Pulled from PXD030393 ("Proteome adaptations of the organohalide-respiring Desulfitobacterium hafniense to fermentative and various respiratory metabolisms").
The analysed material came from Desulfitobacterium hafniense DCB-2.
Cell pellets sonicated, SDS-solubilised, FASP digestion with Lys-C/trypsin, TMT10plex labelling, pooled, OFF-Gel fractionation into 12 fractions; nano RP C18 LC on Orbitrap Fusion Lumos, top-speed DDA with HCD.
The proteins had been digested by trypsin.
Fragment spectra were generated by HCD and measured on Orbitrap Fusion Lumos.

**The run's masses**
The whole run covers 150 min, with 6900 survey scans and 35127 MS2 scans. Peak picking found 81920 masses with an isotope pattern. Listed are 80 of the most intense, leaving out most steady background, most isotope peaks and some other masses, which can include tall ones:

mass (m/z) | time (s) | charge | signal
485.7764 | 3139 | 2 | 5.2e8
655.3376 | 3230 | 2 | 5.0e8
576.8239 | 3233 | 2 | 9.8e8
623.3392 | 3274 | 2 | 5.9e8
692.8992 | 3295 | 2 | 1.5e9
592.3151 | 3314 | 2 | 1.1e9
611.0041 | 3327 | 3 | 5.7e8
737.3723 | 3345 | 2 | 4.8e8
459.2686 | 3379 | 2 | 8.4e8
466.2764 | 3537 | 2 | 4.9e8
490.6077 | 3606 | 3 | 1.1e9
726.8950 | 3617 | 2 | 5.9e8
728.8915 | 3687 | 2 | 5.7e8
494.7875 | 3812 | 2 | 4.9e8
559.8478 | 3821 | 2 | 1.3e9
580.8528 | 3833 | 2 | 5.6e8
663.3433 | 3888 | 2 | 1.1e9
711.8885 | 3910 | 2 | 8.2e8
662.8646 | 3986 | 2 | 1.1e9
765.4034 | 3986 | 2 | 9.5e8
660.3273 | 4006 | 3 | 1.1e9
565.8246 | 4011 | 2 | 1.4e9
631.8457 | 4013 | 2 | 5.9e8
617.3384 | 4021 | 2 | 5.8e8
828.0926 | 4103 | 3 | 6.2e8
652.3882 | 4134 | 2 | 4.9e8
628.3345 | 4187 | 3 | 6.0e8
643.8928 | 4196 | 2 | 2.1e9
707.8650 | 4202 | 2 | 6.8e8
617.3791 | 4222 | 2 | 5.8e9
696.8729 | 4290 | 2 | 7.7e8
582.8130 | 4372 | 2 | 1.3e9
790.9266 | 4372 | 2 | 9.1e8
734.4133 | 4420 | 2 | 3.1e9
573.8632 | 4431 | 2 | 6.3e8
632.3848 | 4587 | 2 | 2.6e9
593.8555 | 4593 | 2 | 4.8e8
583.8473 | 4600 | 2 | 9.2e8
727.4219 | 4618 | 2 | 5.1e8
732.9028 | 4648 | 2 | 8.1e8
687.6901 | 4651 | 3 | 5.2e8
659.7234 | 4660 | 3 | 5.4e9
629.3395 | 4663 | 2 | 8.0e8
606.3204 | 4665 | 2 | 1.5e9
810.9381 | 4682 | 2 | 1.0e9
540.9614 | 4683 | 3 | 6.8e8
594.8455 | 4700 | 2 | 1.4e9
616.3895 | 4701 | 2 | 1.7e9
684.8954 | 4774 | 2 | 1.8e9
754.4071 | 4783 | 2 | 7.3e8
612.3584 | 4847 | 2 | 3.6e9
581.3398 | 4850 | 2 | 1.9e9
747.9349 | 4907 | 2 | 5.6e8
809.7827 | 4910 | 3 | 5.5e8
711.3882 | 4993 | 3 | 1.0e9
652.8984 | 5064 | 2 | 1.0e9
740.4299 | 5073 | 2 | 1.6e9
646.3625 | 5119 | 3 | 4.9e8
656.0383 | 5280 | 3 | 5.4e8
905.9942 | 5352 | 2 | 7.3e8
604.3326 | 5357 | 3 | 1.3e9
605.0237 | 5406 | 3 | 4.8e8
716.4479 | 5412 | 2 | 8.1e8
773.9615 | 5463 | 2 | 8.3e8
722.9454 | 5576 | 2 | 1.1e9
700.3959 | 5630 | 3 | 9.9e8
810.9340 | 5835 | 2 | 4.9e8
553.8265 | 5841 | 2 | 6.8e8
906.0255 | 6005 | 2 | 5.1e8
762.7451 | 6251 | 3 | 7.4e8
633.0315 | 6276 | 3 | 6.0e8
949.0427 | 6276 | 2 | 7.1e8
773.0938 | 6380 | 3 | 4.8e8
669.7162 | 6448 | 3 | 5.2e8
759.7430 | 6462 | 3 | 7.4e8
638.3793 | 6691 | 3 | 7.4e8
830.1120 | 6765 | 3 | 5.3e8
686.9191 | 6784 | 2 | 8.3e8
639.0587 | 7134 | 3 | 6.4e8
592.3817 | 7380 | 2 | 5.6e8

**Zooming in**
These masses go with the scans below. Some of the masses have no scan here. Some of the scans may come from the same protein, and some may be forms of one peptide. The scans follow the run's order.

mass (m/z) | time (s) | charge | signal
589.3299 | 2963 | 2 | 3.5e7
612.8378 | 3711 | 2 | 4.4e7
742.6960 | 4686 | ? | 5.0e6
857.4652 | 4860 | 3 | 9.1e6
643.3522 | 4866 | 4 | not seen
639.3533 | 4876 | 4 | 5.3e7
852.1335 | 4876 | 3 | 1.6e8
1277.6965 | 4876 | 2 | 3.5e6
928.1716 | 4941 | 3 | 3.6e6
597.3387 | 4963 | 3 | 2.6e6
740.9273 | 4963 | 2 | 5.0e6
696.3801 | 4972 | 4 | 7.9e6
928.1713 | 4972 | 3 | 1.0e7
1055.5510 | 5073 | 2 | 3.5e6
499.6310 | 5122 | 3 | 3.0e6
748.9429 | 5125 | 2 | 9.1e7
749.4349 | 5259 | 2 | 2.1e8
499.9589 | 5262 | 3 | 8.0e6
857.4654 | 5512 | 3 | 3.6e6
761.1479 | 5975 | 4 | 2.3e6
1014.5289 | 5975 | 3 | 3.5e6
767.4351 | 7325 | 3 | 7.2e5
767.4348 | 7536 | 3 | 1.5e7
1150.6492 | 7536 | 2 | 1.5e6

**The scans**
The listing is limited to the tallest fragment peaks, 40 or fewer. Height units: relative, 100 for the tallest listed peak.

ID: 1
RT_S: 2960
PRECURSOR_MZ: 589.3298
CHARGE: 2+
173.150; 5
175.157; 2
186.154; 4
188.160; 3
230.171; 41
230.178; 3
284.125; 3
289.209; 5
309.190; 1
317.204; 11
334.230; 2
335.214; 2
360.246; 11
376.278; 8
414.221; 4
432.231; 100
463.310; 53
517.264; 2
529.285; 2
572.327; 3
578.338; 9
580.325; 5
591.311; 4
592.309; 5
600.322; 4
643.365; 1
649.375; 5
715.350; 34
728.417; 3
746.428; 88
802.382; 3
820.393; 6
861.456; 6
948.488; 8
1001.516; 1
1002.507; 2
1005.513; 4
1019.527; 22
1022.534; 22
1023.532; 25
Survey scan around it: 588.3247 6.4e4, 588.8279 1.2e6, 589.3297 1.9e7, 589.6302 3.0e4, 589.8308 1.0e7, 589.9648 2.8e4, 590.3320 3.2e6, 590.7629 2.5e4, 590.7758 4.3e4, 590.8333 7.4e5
Assignments: 376.278: y1+ | 463.310: y2+ | 578.338: y3+ | 649.375: y4+ | 746.428: y5+ | 861.456: y6+ | 317.204: b1+ | 432.231: b2+ | 529.285: b3+ | 600.322: b4+ | 715.350: b5+ | 802.382: b6+ | 728.417: y5-H2O+ | 414.221: b2-H2O+ | 289.209: a1+ | 572.327: a4+ | 580.325: precursor-H2O++ | 284.125: internal-DPA | 230.171: whole tag
Interpretation: (tmt)-SDPADSK(tmt)
Certainty: secure, 99%
Alternatives: -

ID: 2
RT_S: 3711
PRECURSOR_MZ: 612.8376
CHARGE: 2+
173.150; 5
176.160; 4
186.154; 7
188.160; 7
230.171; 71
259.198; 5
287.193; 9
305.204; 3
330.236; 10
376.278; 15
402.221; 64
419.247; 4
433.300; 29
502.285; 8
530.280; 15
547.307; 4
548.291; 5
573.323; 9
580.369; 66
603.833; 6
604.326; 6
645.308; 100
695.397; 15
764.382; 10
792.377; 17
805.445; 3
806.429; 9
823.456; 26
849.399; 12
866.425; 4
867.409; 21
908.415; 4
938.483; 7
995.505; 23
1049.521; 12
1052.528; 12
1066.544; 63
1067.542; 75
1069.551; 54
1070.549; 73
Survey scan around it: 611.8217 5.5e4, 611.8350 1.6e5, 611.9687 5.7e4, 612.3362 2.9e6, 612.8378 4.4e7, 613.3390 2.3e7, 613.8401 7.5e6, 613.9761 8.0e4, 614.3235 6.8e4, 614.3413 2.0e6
Assignments: 376.278: y1+ | 433.300: y2+ | 580.369: y3+ | 695.397: y4+ | 823.456: y5+ | 938.483: y6+ | 287.193: b1+ | 402.221: b2+ | 530.280: b3+ | 645.308: b4+ | 792.377: b5+ | 849.399: b6+ | 806.429: y5-NH3+ | 259.198: a1+ | 502.285: a3+ | 764.382: a5+ | 603.833: precursor-H2O++ | 604.326: precursor-NH3++ | 230.171: whole tag
Interpretation: (tmt)-GDQN(deam)FGK(tmt)
Certainty: secure, 99%
Alternatives: -

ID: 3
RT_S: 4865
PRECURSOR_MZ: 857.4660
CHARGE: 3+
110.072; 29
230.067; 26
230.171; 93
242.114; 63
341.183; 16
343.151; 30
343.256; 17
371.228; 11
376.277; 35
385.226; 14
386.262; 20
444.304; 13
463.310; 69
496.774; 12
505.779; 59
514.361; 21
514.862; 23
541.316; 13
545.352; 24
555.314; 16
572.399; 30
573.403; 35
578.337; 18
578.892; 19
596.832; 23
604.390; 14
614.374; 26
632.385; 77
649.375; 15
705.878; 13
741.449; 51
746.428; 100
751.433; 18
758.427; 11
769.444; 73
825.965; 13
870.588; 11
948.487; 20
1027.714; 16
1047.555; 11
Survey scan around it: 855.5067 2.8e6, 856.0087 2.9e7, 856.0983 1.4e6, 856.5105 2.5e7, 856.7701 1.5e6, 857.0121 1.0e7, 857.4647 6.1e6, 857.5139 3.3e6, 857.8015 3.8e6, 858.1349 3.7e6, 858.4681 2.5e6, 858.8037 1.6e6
Relative to scan 1, this peptide measures about 1392.73 Da heavier. The peaks in common include that scan's y1+, y2+, y3+, y4+ and y5+.
Assignments: 376.277: y1+ | 463.310: y2+ | 578.337: y3+ | 649.375: y4+ | 746.428: y5+ | 948.487: y7+ | 1047.555: y8+ | 343.256: b1+ | 444.304: b2+ | 545.352: b3+ | 632.385: b4+ | 769.444: b5+ | 385.226: b5++ | 505.779: b7++ | 555.314: b8++ | 705.878: b11++ | 614.374: b4-H2O+ | 751.433: b5-H2O+ | 496.774: b7-H2O++ | 596.832: b9-H2O++ | 604.390: a4+ | 741.449: a5+ | 242.114: internal-P(ox)Q | 341.183: internal-P(ox)QV | 110.072: immonium H | 230.171: whole tag
Interpretation: (tmt)-LTTSHP(ox)QVTAELVSDPADSK(tmt)
Certainty: favoured, 75%
Alternatives: -

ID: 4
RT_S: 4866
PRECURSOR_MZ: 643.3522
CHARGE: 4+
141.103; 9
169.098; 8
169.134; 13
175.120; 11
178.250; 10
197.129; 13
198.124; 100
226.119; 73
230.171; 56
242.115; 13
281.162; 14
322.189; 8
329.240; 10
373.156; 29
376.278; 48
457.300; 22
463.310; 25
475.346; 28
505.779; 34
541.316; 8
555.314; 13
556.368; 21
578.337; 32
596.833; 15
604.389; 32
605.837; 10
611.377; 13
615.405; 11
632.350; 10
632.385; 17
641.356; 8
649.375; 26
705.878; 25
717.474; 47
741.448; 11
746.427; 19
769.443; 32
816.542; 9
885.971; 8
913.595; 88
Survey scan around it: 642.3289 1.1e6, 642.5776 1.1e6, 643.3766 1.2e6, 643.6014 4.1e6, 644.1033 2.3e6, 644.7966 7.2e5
Against scan 1, the neutral mass is about 1392.73 Da heavier. Shared peaks include that scan's y1+, y2+, y3+, y4+ and y5+.
Assignments: 376.278: y1+ | 463.310: y2+ | 578.337: y3+ | 649.375: y4+ | 746.427: y5+ | 632.385: b4+ | 769.443: b5+ | 505.779: b7++ | 555.314: b8++ | 605.837: b9++ | 641.356: b10++ | 705.878: b11++ | 281.162: y3-NH3++ | 632.350: y4-NH3+ | 596.833: b9-H2O++ | 604.389: a4+ | 741.448: a5+ | 230.171: whole tag
Interpretation: (tmt)-LTTSHP(ox)QVTAELVSDPADSK(tmt)
Certainty: favoured, 70%
Alternatives: -

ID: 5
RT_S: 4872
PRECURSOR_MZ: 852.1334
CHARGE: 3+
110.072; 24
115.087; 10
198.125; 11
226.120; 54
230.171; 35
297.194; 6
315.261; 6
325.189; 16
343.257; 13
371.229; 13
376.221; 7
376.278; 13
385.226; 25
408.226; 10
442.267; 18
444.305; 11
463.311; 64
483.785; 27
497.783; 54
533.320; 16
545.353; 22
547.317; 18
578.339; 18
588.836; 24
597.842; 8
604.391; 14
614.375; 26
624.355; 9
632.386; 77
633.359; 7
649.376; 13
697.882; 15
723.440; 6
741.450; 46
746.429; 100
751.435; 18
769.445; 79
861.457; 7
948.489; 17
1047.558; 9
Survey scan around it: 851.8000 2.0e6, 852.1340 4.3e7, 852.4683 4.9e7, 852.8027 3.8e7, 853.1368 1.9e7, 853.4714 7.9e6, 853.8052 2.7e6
Against scan 1, this peptide measures about 1376.73 Da heavier. The peaks in common include scan 1's y1+, y2+, y3+, y4+, y5+ and y6+.
Assignments: 376.278: y1+ | 463.311: y2+ | 578.339: y3+ | 649.376: y4+ | 325.189: y4++ | 746.429: y5+ | 861.457: y6+ | 948.489: y7+ | 1047.558: y8+ | 343.257: b1+ | 444.305: b2+ | 545.353: b3+ | 632.386: b4+ | 769.445: b5+ | 385.226: b5++ | 497.783: b7++ | 547.317: b8++ | 597.842: b9++ | 633.359: b10++ | 697.882: b11++ | 614.375: b4-H2O+ | 751.435: b5-H2O+ | 376.221: b5-H2O++ | 588.836: b9-H2O++ | 624.355: b10-H2O++ | 315.261: a1+ | 604.391: a4+ | 741.450: a5+ | 198.125: internal-PQ-CO | 226.120: internal-PQ | 110.072: immonium H | 230.171: whole tag
Interpretation: (tmt)-LTTSHPQVTAELVSDPADSK(tmt)
Certainty: secure, 99%
Alternatives: -

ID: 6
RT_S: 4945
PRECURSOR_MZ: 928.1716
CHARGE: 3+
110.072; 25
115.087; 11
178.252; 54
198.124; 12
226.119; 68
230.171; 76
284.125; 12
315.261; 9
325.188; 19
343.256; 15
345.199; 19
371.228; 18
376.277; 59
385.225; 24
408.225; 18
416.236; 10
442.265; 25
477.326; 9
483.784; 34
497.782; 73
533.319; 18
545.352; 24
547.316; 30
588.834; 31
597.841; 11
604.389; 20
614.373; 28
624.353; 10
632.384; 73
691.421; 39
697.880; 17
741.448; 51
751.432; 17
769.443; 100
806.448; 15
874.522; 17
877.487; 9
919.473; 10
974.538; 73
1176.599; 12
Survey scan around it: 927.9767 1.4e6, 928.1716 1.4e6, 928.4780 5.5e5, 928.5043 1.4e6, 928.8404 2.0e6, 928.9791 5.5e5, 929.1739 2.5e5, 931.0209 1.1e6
Compared with scan 5, the neutral mass is about 228.11 Da heavier. Shared peaks include scan 5's b4+, b5+, b5++, b7++, b8++, b9++, b11++ and y1+. Shifted by that mass: that scan's y2+ to 691.421 (y3+ here), y3+ to 806.448 (y4+ here), y4+ to 877.487 (y5+ here), y5+ to 974.538 (y6+ here), y7+ to 1176.599 (y8+ here).
Assignments: 376.277: y1+ | 604.389: y2+ | 691.421: y3+ | 806.448: y4+ | 877.487: y5+ | 974.538: y6+ | 1176.599: y8+ | 343.256: b1+ | 545.352: b3+ | 632.384: b4+ | 769.443: b5+ | 385.225: b5++ | 497.782: b7++ | 547.316: b8++ | 597.841: b9++ | 697.880: b11++ | 614.373: b4-H2O+ | 751.432: b5-H2O+ | 588.834: b9-H2O++ | 624.353: b10-H2O++ | 315.261: a1+ | 741.448: a5+ | 198.124: internal-PQ-CO | 226.119: internal-PQ | 284.125: internal-DPA | 325.188: internal-PQV | 110.072: immonium H | 230.171: whole tag
Interpretation: (tmt)-LTTSHPQVTAELVSDPADSK(succ)K(tmt)
Certainty: probable, 90%
Alternatives: -

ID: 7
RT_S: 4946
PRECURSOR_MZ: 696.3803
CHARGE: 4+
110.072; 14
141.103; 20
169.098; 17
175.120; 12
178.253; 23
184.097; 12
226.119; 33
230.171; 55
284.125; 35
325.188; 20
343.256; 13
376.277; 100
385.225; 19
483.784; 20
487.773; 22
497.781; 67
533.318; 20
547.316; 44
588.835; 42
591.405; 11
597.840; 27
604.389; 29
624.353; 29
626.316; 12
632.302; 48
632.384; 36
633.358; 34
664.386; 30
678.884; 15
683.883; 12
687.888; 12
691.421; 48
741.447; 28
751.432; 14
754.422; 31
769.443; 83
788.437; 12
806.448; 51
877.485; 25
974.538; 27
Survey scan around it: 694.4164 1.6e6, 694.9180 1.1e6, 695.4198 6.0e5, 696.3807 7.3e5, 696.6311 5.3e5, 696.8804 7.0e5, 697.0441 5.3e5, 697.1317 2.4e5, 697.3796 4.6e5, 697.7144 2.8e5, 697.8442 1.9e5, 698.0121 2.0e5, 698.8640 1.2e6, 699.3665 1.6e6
The same neutral mass as scan 6, at another charge and at about the same time. Shared peaks include that scan's b8++, b9++, y1+, y2+, y3+, y4+, y5+ and y6+.
Assignments: 376.277: y1+ | 604.389: y2+ | 691.421: y3+ | 806.448: y4+ | 877.485: y5+ | 974.538: y6+ | 487.773: y6++ | 343.256: b1+ | 632.384: b4+ | 769.443: b5+ | 385.225: b5++ | 497.781: b7++ | 547.316: b8++ | 597.840: b9++ | 633.358: b10++ | 754.422: b12++ | 788.437: y4-H2O+ | 751.432: b5-H2O+ | 588.835: b9-H2O++ | 624.353: b10-H2O++ | 741.447: a5+ | 141.103: internal-PA-CO | 169.098: internal-PA | 226.119: internal-PQ | 284.125: internal-DPA | 325.188: internal-PQV | 626.316: internal-PQVTAE | 110.072: immonium H | 230.171: whole tag
Interpretation: (tmt)-LTTSHPQVTAELVSDPADSK(succ)K(tmt)
Certainty: probable, 90%
Alternatives: -

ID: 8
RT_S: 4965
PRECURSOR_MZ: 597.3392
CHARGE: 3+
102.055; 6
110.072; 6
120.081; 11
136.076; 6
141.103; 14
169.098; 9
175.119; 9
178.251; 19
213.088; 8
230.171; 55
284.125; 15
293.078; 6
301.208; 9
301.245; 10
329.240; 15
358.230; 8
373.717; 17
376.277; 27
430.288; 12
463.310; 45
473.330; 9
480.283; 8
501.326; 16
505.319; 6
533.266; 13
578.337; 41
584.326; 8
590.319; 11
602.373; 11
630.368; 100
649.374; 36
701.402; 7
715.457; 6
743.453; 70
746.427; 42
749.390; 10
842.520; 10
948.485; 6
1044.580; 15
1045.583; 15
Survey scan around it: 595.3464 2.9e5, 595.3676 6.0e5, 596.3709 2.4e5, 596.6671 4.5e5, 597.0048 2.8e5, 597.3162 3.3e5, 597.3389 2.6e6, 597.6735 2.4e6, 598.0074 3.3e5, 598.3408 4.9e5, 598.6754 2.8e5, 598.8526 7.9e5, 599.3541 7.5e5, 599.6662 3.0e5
Against scan 1, this peptide measures about 612.35 Da heavier. Shared peaks include scan 1's y1+, y2+, y3+, y4+ and y5+. Shifted by that mass: scan 1's b2+ to 1044.580 (b8+ here).
Assignments: 376.277: y1+ | 463.310: y2+ | 578.337: y3+ | 649.374: y4+ | 746.427: y5+ | 373.717: y5++ | 948.485: y7+ | 329.240: b1+ | 430.288: b2+ | 501.326: b3+ | 630.368: b4+ | 743.453: b5+ | 842.520: b6+ | 1044.580: b8+ | 301.245: a1+ | 473.330: a3+ | 602.373: a4+ | 715.457: a5+ | 141.103: internal-PA-CO | 169.098: internal-PA | 213.088: internal-DP | 284.125: internal-DPA | 102.055: immonium E | 230.171: whole tag | 1045.583: b8+ isotope
Interpretation: (tmt)-VTAELVSDPADSK(tmt)
Certainty: secure, 99%
Alternatives: -

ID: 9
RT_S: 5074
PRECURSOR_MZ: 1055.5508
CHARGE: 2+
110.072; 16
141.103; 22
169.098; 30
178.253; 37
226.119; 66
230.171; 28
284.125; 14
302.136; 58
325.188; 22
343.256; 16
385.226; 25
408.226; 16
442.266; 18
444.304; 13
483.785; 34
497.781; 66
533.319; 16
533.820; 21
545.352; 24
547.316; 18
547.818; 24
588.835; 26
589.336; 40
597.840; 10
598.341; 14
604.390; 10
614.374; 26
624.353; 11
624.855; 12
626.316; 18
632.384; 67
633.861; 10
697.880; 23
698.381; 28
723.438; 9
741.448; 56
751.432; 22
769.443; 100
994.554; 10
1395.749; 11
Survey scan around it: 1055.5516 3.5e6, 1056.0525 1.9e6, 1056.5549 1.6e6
Against scan 5, this peptide measures about 444.29 Da lighter. Shared peaks include that scan's b1+, b2+, b3+, b4+, b5+, b9++ and b11++. Shifted by that mass: that scan's y5+ to 302.136 (y3+ here).
Assignments: 302.136: y3+ | 343.256: b1+ | 444.304: b2+ | 545.352: b3+ | 632.384: b4+ | 769.443: b5+ | 994.554: b7+ | 597.840: b9++ | 697.880: b11++ | 284.125: y3-H2O+ | 614.374: b4-H2O+ | 751.432: b5-H2O+ | 588.835: b9-H2O++ | 624.353: b10-H2O++ | 604.390: a4+ | 741.448: a5+ | 141.103: internal-PA-CO | 169.098: internal-PA | 226.119: internal-PQ | 325.188: internal-PQV | 626.316: internal-PQVTAE | 110.072: immonium H | 230.171: whole tag | 598.341: b9++ isotope | 624.855: b10-H2O++ isotope | 698.381: b11++ isotope
Interpretation: (tmt)-LTTSHPQVTAELVSDPAD
Certainty: secure, 99%
Alternatives: -

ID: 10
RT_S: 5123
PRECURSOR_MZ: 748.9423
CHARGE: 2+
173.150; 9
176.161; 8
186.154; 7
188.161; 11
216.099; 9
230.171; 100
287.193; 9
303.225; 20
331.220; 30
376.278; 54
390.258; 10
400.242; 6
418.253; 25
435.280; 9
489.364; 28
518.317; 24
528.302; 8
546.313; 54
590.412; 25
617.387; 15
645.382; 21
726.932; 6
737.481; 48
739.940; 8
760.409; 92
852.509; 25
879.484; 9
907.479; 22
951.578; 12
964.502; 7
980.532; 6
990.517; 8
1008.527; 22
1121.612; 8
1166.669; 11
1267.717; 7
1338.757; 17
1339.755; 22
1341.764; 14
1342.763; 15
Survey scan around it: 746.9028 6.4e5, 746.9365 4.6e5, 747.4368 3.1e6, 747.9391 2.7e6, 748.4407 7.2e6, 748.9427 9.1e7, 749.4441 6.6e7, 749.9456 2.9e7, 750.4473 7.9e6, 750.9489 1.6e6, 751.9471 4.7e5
Assignments: 376.278: y1+ | 489.364: y2+ | 590.412: y3+ | 737.481: y4+ | 852.509: y5+ | 951.578: y6+ | 1166.669: y8+ | 331.220: b1+ | 418.253: b2+ | 546.313: b3+ | 645.382: b4+ | 760.409: b5+ | 907.479: b6+ | 1008.527: b7+ | 1121.612: b8+ | 400.242: b2-H2O+ | 528.302: b3-H2O+ | 990.517: b7-H2O+ | 303.225: a1+ | 390.258: a2+ | 518.317: a3+ | 617.387: a4+ | 879.484: a6+ | 980.532: a7+ | 739.940: precursor-H2O++ | 216.099: internal-SQ | 230.171: whole tag
Interpretation: (tmt)-TSQVDFTLK(tmt)
Certainty: secure, 99%
Alternatives: -

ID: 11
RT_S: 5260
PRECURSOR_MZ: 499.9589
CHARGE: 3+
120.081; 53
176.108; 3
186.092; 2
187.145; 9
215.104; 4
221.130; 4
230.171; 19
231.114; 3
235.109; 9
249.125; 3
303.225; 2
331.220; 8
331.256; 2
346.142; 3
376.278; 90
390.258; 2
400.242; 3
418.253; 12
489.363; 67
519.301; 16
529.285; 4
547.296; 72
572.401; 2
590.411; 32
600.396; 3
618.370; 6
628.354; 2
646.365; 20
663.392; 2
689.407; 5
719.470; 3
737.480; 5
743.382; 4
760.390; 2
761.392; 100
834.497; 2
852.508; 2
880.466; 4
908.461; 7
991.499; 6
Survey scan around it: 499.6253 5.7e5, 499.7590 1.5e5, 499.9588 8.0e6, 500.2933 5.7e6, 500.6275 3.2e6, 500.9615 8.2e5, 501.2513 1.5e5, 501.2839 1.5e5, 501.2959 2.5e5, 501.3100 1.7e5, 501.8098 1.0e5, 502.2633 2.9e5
Against scan 10, the neutral mass is about 0.98 Da heavier. Recurring here: that scan's b1+, b2+, y1+, y2+, y3+, y4+ and y5+. Shifted by that mass: scan 10's b3+ to 547.296, b4+ to 646.365, b5+ to 761.392, b6+ to 908.461.
Assignments: 376.278: y1+ | 489.363: y2+ | 590.411: y3+ | 737.480: y4+ | 852.508: y5+ | 331.220: b1+ | 418.253: b2+ | 547.296: b3+ | 646.365: b4+ | 761.392: b5+ | 908.461: b6+ | 572.401: y3-H2O+ | 719.470: y4-H2O+ | 834.497: y5-H2O+ | 400.242: b2-H2O+ | 529.285: b3-H2O+ | 628.354: b4-H2O+ | 743.382: b5-H2O+ | 991.499: b7-H2O+ | 303.225: a1+ | 390.258: a2+ | 519.301: a3+ | 618.370: a4+ | 880.466: a6+ | 215.104: internal-VD | 221.130: internal-FT-CO | 231.114: internal-FT-H2O | 249.125: internal-FT | 120.081: immonium F | 230.171: whole tag
Interpretation: (tmt)-TSQ(deam)VDFTLK(tmt)
Certainty: secure, 99%
Alternatives: -

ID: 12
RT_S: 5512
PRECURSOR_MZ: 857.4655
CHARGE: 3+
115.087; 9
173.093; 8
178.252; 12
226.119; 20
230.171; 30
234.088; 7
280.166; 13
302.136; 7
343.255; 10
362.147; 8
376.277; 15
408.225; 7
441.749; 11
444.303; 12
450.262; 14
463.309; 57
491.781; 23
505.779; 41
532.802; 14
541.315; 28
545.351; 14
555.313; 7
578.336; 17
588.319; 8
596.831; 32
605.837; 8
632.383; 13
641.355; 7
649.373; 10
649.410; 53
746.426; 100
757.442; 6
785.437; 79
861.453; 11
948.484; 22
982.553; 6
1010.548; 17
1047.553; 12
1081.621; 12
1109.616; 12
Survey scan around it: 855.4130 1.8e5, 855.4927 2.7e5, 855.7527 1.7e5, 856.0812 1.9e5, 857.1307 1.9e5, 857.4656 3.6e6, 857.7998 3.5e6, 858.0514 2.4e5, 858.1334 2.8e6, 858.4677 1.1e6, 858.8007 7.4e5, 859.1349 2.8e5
Compared with scan 5, the neutral mass is about 16.00 Da heavier. Shared peaks include scan 5's y1+, y2+, y3+, y4+, y5+, y6+, y7+ and y8+. Shifted by that mass, divided by the ion's charge: that scan's b5+ to 785.437, b7++ to 505.779, b8++ to 555.313, b9++ to 605.837, b10++ to 641.355.
Assignments: 376.277: y1+ | 463.309: y2+ | 578.336: y3+ | 649.373: y4+ | 746.426: y5+ | 861.453: y6+ | 948.484: y7+ | 1047.553: y8+ | 343.255: b1+ | 444.303: b2+ | 545.351: b3+ | 632.383: b4+ | 785.437: b5+ | 441.749: b6++ | 1010.548: b7+ | 505.779: b7++ | 1109.616: b8+ | 555.313: b8++ | 605.837: b9++ | 641.355: b10++ | 596.831: b9-H2O++ | 757.442: a5+ | 982.553: a7+ | 1081.621: a8+ | 173.093: internal-TA | 226.119: internal-PQ | 302.136: internal-TAE | 230.171: whole tag
Interpretation: (tmt)-LTTSH(ox)PQVTAELVSDPADSK(tmt)
Certainty: probable, 90%
Alternatives: -

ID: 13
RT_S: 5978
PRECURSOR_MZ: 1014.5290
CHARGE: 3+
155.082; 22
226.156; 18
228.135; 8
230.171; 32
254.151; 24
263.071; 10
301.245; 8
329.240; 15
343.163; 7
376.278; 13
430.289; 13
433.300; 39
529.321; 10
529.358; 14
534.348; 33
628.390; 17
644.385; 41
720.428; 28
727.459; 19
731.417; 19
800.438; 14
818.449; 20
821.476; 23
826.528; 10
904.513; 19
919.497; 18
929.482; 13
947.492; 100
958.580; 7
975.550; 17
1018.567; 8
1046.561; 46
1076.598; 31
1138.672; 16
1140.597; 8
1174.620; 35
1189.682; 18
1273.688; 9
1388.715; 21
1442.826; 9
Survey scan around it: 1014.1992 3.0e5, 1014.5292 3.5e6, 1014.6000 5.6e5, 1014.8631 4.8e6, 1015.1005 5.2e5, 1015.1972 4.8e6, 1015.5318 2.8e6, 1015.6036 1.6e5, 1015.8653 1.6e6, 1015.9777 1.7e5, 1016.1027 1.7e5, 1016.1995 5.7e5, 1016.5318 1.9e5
Assignments: 376.278: y1+ | 433.300: y2+ | 534.348: y3+ | 720.428: y4+ | 821.476: y5+ | 1140.597: y8+ | 329.240: b1+ | 430.289: b2+ | 529.358: b3+ | 644.385: b4+ | 731.417: b5+ | 818.449: b6+ | 947.492: b7+ | 1046.561: b8+ | 1174.620: b9+ | 1273.688: b10+ | 1388.715: b11+ | 904.513: y6-CH4SO+ | 975.550: y7-CH4SO+ | 1076.598: y8-CH4SO+ | 1189.682: y9-CH4SO+ | 1442.826: y12-CH4SO+ | 800.438: b6-H2O+ | 929.482: b7-H2O+ | 301.245: a1+ | 919.497: a7+ | 1018.567: a8+ | 155.082: internal-PG | 228.135: internal-VQ | 254.151: internal-PGV | 263.071: internal-DM(ox) | 343.163: internal-QVD | 230.171: whole tag
Interpretation: (tmt)-VTVDSSEVQVDM(ox)PGVITAM(ox)TWTGK(tmt)
Certainty: secure, 99%
Alternatives: -

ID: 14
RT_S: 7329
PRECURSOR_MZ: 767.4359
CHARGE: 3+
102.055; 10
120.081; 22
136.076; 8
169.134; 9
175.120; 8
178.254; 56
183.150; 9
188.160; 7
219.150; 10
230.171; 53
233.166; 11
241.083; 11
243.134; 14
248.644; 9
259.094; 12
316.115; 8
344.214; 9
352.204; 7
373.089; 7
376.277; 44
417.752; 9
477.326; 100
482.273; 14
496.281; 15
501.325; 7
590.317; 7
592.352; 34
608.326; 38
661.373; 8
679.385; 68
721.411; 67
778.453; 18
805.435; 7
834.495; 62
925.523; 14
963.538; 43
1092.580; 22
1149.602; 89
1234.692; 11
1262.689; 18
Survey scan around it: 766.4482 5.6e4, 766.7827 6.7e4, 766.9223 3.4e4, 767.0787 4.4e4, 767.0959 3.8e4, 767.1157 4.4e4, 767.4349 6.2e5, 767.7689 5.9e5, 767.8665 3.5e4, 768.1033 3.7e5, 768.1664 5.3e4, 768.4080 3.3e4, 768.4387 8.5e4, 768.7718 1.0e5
Assignments: 376.277: y1+ | 477.326: y2+ | 592.352: y3+ | 679.385: y4+ | 778.453: y5+ | 925.523: y6+ | 344.214: b1+ | 608.326: b3+ | 721.411: b4+ | 834.495: b5+ | 963.538: b6+ | 1092.580: b7+ | 1149.602: b8+ | 1262.689: b9+ | 661.373: y4-H2O+ | 590.317: b3-H2O+ | 1234.692: a9+ | 241.083: internal-EE-H2O | 243.134: internal-LE | 259.094: internal-EE | 316.115: internal-EEG | 102.055: immonium E | 120.081: immonium F | 136.076: immonium Y | 230.171: whole tag
Interpretation: (tmt)-NYTLLEEGLIFVSN(deam)TK(tmt)
Certainty: secure, 99%
Alternatives: -

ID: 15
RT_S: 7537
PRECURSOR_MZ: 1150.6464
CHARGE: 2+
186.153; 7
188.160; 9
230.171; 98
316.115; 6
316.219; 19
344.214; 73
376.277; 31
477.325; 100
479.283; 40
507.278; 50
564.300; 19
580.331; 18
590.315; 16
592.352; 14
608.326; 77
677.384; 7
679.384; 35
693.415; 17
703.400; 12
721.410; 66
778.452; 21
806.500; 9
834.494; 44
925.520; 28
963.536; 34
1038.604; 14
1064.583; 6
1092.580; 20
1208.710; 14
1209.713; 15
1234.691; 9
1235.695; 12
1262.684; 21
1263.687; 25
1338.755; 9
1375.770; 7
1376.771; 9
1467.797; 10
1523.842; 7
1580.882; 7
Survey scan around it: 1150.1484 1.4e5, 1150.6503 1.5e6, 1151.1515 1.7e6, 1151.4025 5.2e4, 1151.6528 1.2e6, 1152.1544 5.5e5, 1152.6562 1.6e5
The same neutral mass as scan 14, at another charge, but 3 min later. The peaks in common include that scan's b7+, b9+, y1+, y2+, y3+, y4+, y5+ and y6+.
Assignments: 376.277: y1+ | 477.325: y2+ | 592.352: y3+ | 679.384: y4+ | 778.452: y5+ | 925.520: y6+ | 1038.604: y7+ | 1208.710: y9+ | 344.214: b1+ | 507.278: b2+ | 608.326: b3+ | 721.410: b4+ | 834.494: b5+ | 963.536: b6+ | 1092.580: b7+ | 1262.684: b9+ | 1375.770: b10+ | 590.315: b3-H2O+ | 703.400: b4-H2O+ | 316.219: a1+ | 479.283: a2+ | 580.331: a3+ | 693.415: a4+ | 806.500: a5+ | 1064.583: a7+ | 1234.691: a9+ | 316.115: internal-EEG | 230.171: whole tag | 1209.713: y9+ isotope | 1235.695: a9+ isotope | 1263.687: b9+ isotope | 1376.771: b10+ isotope
Interpretation: (tmt)-NYTLLEEGLIFVSN(deam)TK(tmt)
Certainty: secure, 99%
Alternatives: -

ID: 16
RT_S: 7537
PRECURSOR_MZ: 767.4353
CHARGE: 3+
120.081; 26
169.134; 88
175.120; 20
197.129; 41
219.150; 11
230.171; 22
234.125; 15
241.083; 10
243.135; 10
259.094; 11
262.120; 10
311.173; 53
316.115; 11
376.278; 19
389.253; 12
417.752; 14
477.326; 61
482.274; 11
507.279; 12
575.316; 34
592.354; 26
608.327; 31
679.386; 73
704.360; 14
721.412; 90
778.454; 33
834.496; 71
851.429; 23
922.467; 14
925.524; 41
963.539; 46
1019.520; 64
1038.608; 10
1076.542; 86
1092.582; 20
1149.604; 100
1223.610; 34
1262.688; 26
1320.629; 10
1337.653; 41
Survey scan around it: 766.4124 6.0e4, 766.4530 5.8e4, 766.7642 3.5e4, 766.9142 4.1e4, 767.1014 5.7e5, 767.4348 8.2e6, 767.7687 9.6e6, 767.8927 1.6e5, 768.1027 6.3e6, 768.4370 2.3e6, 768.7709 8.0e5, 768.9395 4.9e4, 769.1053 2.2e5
The same precursor as scan 14, but 3 min later. The peaks in common include that scan's b8+, b9+, y1+, y2+, y3+, y4+, y5+ and y6+.
Assignments: 376.278: y1+ | 477.326: y2+ | 592.354: y3+ | 679.386: y4+ | 778.454: y5+ | 925.524: y6+ | 1038.608: y7+ | 507.279: b2+ | 608.327: b3+ | 721.412: b4+ | 834.496: b5+ | 963.539: b6+ | 1092.582: b7+ | 1149.604: b8+ | 1262.688: b9+ | 241.083: internal-EE-H2O | 243.135: internal-LE | 259.094: internal-EE | 316.115: internal-EEG | 120.081: immonium F | 230.171: whole tag
Interpretation: (tmt)-NYTLLEEGLIFVSN(deam)TK(tmt)
Certainty: secure, 99%
Alternatives: -

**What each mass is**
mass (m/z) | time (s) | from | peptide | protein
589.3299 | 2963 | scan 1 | (tmt)-SDPADSK(tmt) | Putative cell wall binding repeat 2-containing protein (B8FWI6)
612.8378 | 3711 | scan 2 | (tmt)-GDQN(deam)FGK(tmt) | Putative cell wall binding repeat 2-containing protein (B8FWI6)
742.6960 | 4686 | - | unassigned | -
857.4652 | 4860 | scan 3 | (tmt)-LTTSHP(ox)QVTAELVSDPADSK(tmt) (uncertain) | Putative cell wall binding repeat 2-containing protein (B8FWI6), if the peptide is right
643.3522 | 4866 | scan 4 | (tmt)-LTTSHP(ox)QVTAELVSDPADSK(tmt) (uncertain) | Putative cell wall binding repeat 2-containing protein (B8FWI6), if the peptide is right
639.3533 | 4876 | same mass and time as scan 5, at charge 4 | (tmt)-LTTSHPQVTAELVSDPADSK(tmt) | Putative cell wall binding repeat 2-containing protein (B8FWI6)
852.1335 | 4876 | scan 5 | (tmt)-LTTSHPQVTAELVSDPADSK(tmt) | Putative cell wall binding repeat 2-containing protein (B8FWI6)
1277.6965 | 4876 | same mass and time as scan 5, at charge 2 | (tmt)-LTTSHPQVTAELVSDPADSK(tmt) | Putative cell wall binding repeat 2-containing protein (B8FWI6)
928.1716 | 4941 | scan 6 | (tmt)-LTTSHPQVTAELVSDPADSK(succ)K(tmt) | Putative cell wall binding repeat 2-containing protein (B8FWI6)
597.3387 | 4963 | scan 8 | (tmt)-VTAELVSDPADSK(tmt) | Putative cell wall binding repeat 2-containing protein (B8FWI6)
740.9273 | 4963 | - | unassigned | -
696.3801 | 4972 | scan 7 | (tmt)-LTTSHPQVTAELVSDPADSK(succ)K(tmt) | Putative cell wall binding repeat 2-containing protein (B8FWI6)
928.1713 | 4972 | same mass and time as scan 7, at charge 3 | (tmt)-LTTSHPQVTAELVSDPADSK(succ)K(tmt) | Putative cell wall binding repeat 2-containing protein (B8FWI6)
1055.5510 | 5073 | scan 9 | (tmt)-LTTSHPQVTAELVSDPAD | Putative cell wall binding repeat 2-containing protein (B8FWI6)
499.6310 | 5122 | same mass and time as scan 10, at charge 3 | (tmt)-TSQVDFTLK(tmt) | Putative cell wall binding repeat 2-containing protein (B8FWI6)
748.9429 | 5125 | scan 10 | (tmt)-TSQVDFTLK(tmt) | Putative cell wall binding repeat 2-containing protein (B8FWI6)
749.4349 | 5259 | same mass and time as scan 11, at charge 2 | (tmt)-TSQ(deam)VDFTLK(tmt) | Putative cell wall binding repeat 2-containing protein (B8FWI6)
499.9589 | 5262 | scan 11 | (tmt)-TSQ(deam)VDFTLK(tmt) | Putative cell wall binding repeat 2-containing protein (B8FWI6)
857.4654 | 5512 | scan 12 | (tmt)-LTTSH(ox)PQVTAELVSDPADSK(tmt) | Putative cell wall binding repeat 2-containing protein (B8FWI6)
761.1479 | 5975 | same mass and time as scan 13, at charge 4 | (tmt)-VTVDSSEVQVDM(ox)PGVITAM(ox)TWTGK(tmt) | Putative cell wall binding repeat 2-containing protein (B8FWI6)
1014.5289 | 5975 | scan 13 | (tmt)-VTVDSSEVQVDM(ox)PGVITAM(ox)TWTGK(tmt) | Putative cell wall binding repeat 2-containing protein (B8FWI6)
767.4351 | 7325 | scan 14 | (tmt)-NYTLLEEGLIFVSN(deam)TK(tmt) | Putative cell wall binding repeat 2-containing protein (B8FWI6)
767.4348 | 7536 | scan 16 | (tmt)-NYTLLEEGLIFVSN(deam)TK(tmt) | Putative cell wall binding repeat 2-containing protein (B8FWI6)
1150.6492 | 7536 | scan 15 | (tmt)-NYTLLEEGLIFVSN(deam)TK(tmt) | Putative cell wall binding repeat 2-containing protein (B8FWI6)

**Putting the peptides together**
- Scans 1, 2, 5, 6, 7, 8, 9, 10, 11, 12, 13, 14, 15 and 16: 9 peptides of Putative cell wall binding repeat 2-containing protein (Dhaf_4483, B8FWI6). These scans cover residues 541-584 and 589-621 of its 1135 residues. Scans 3 and 4 may belong here too.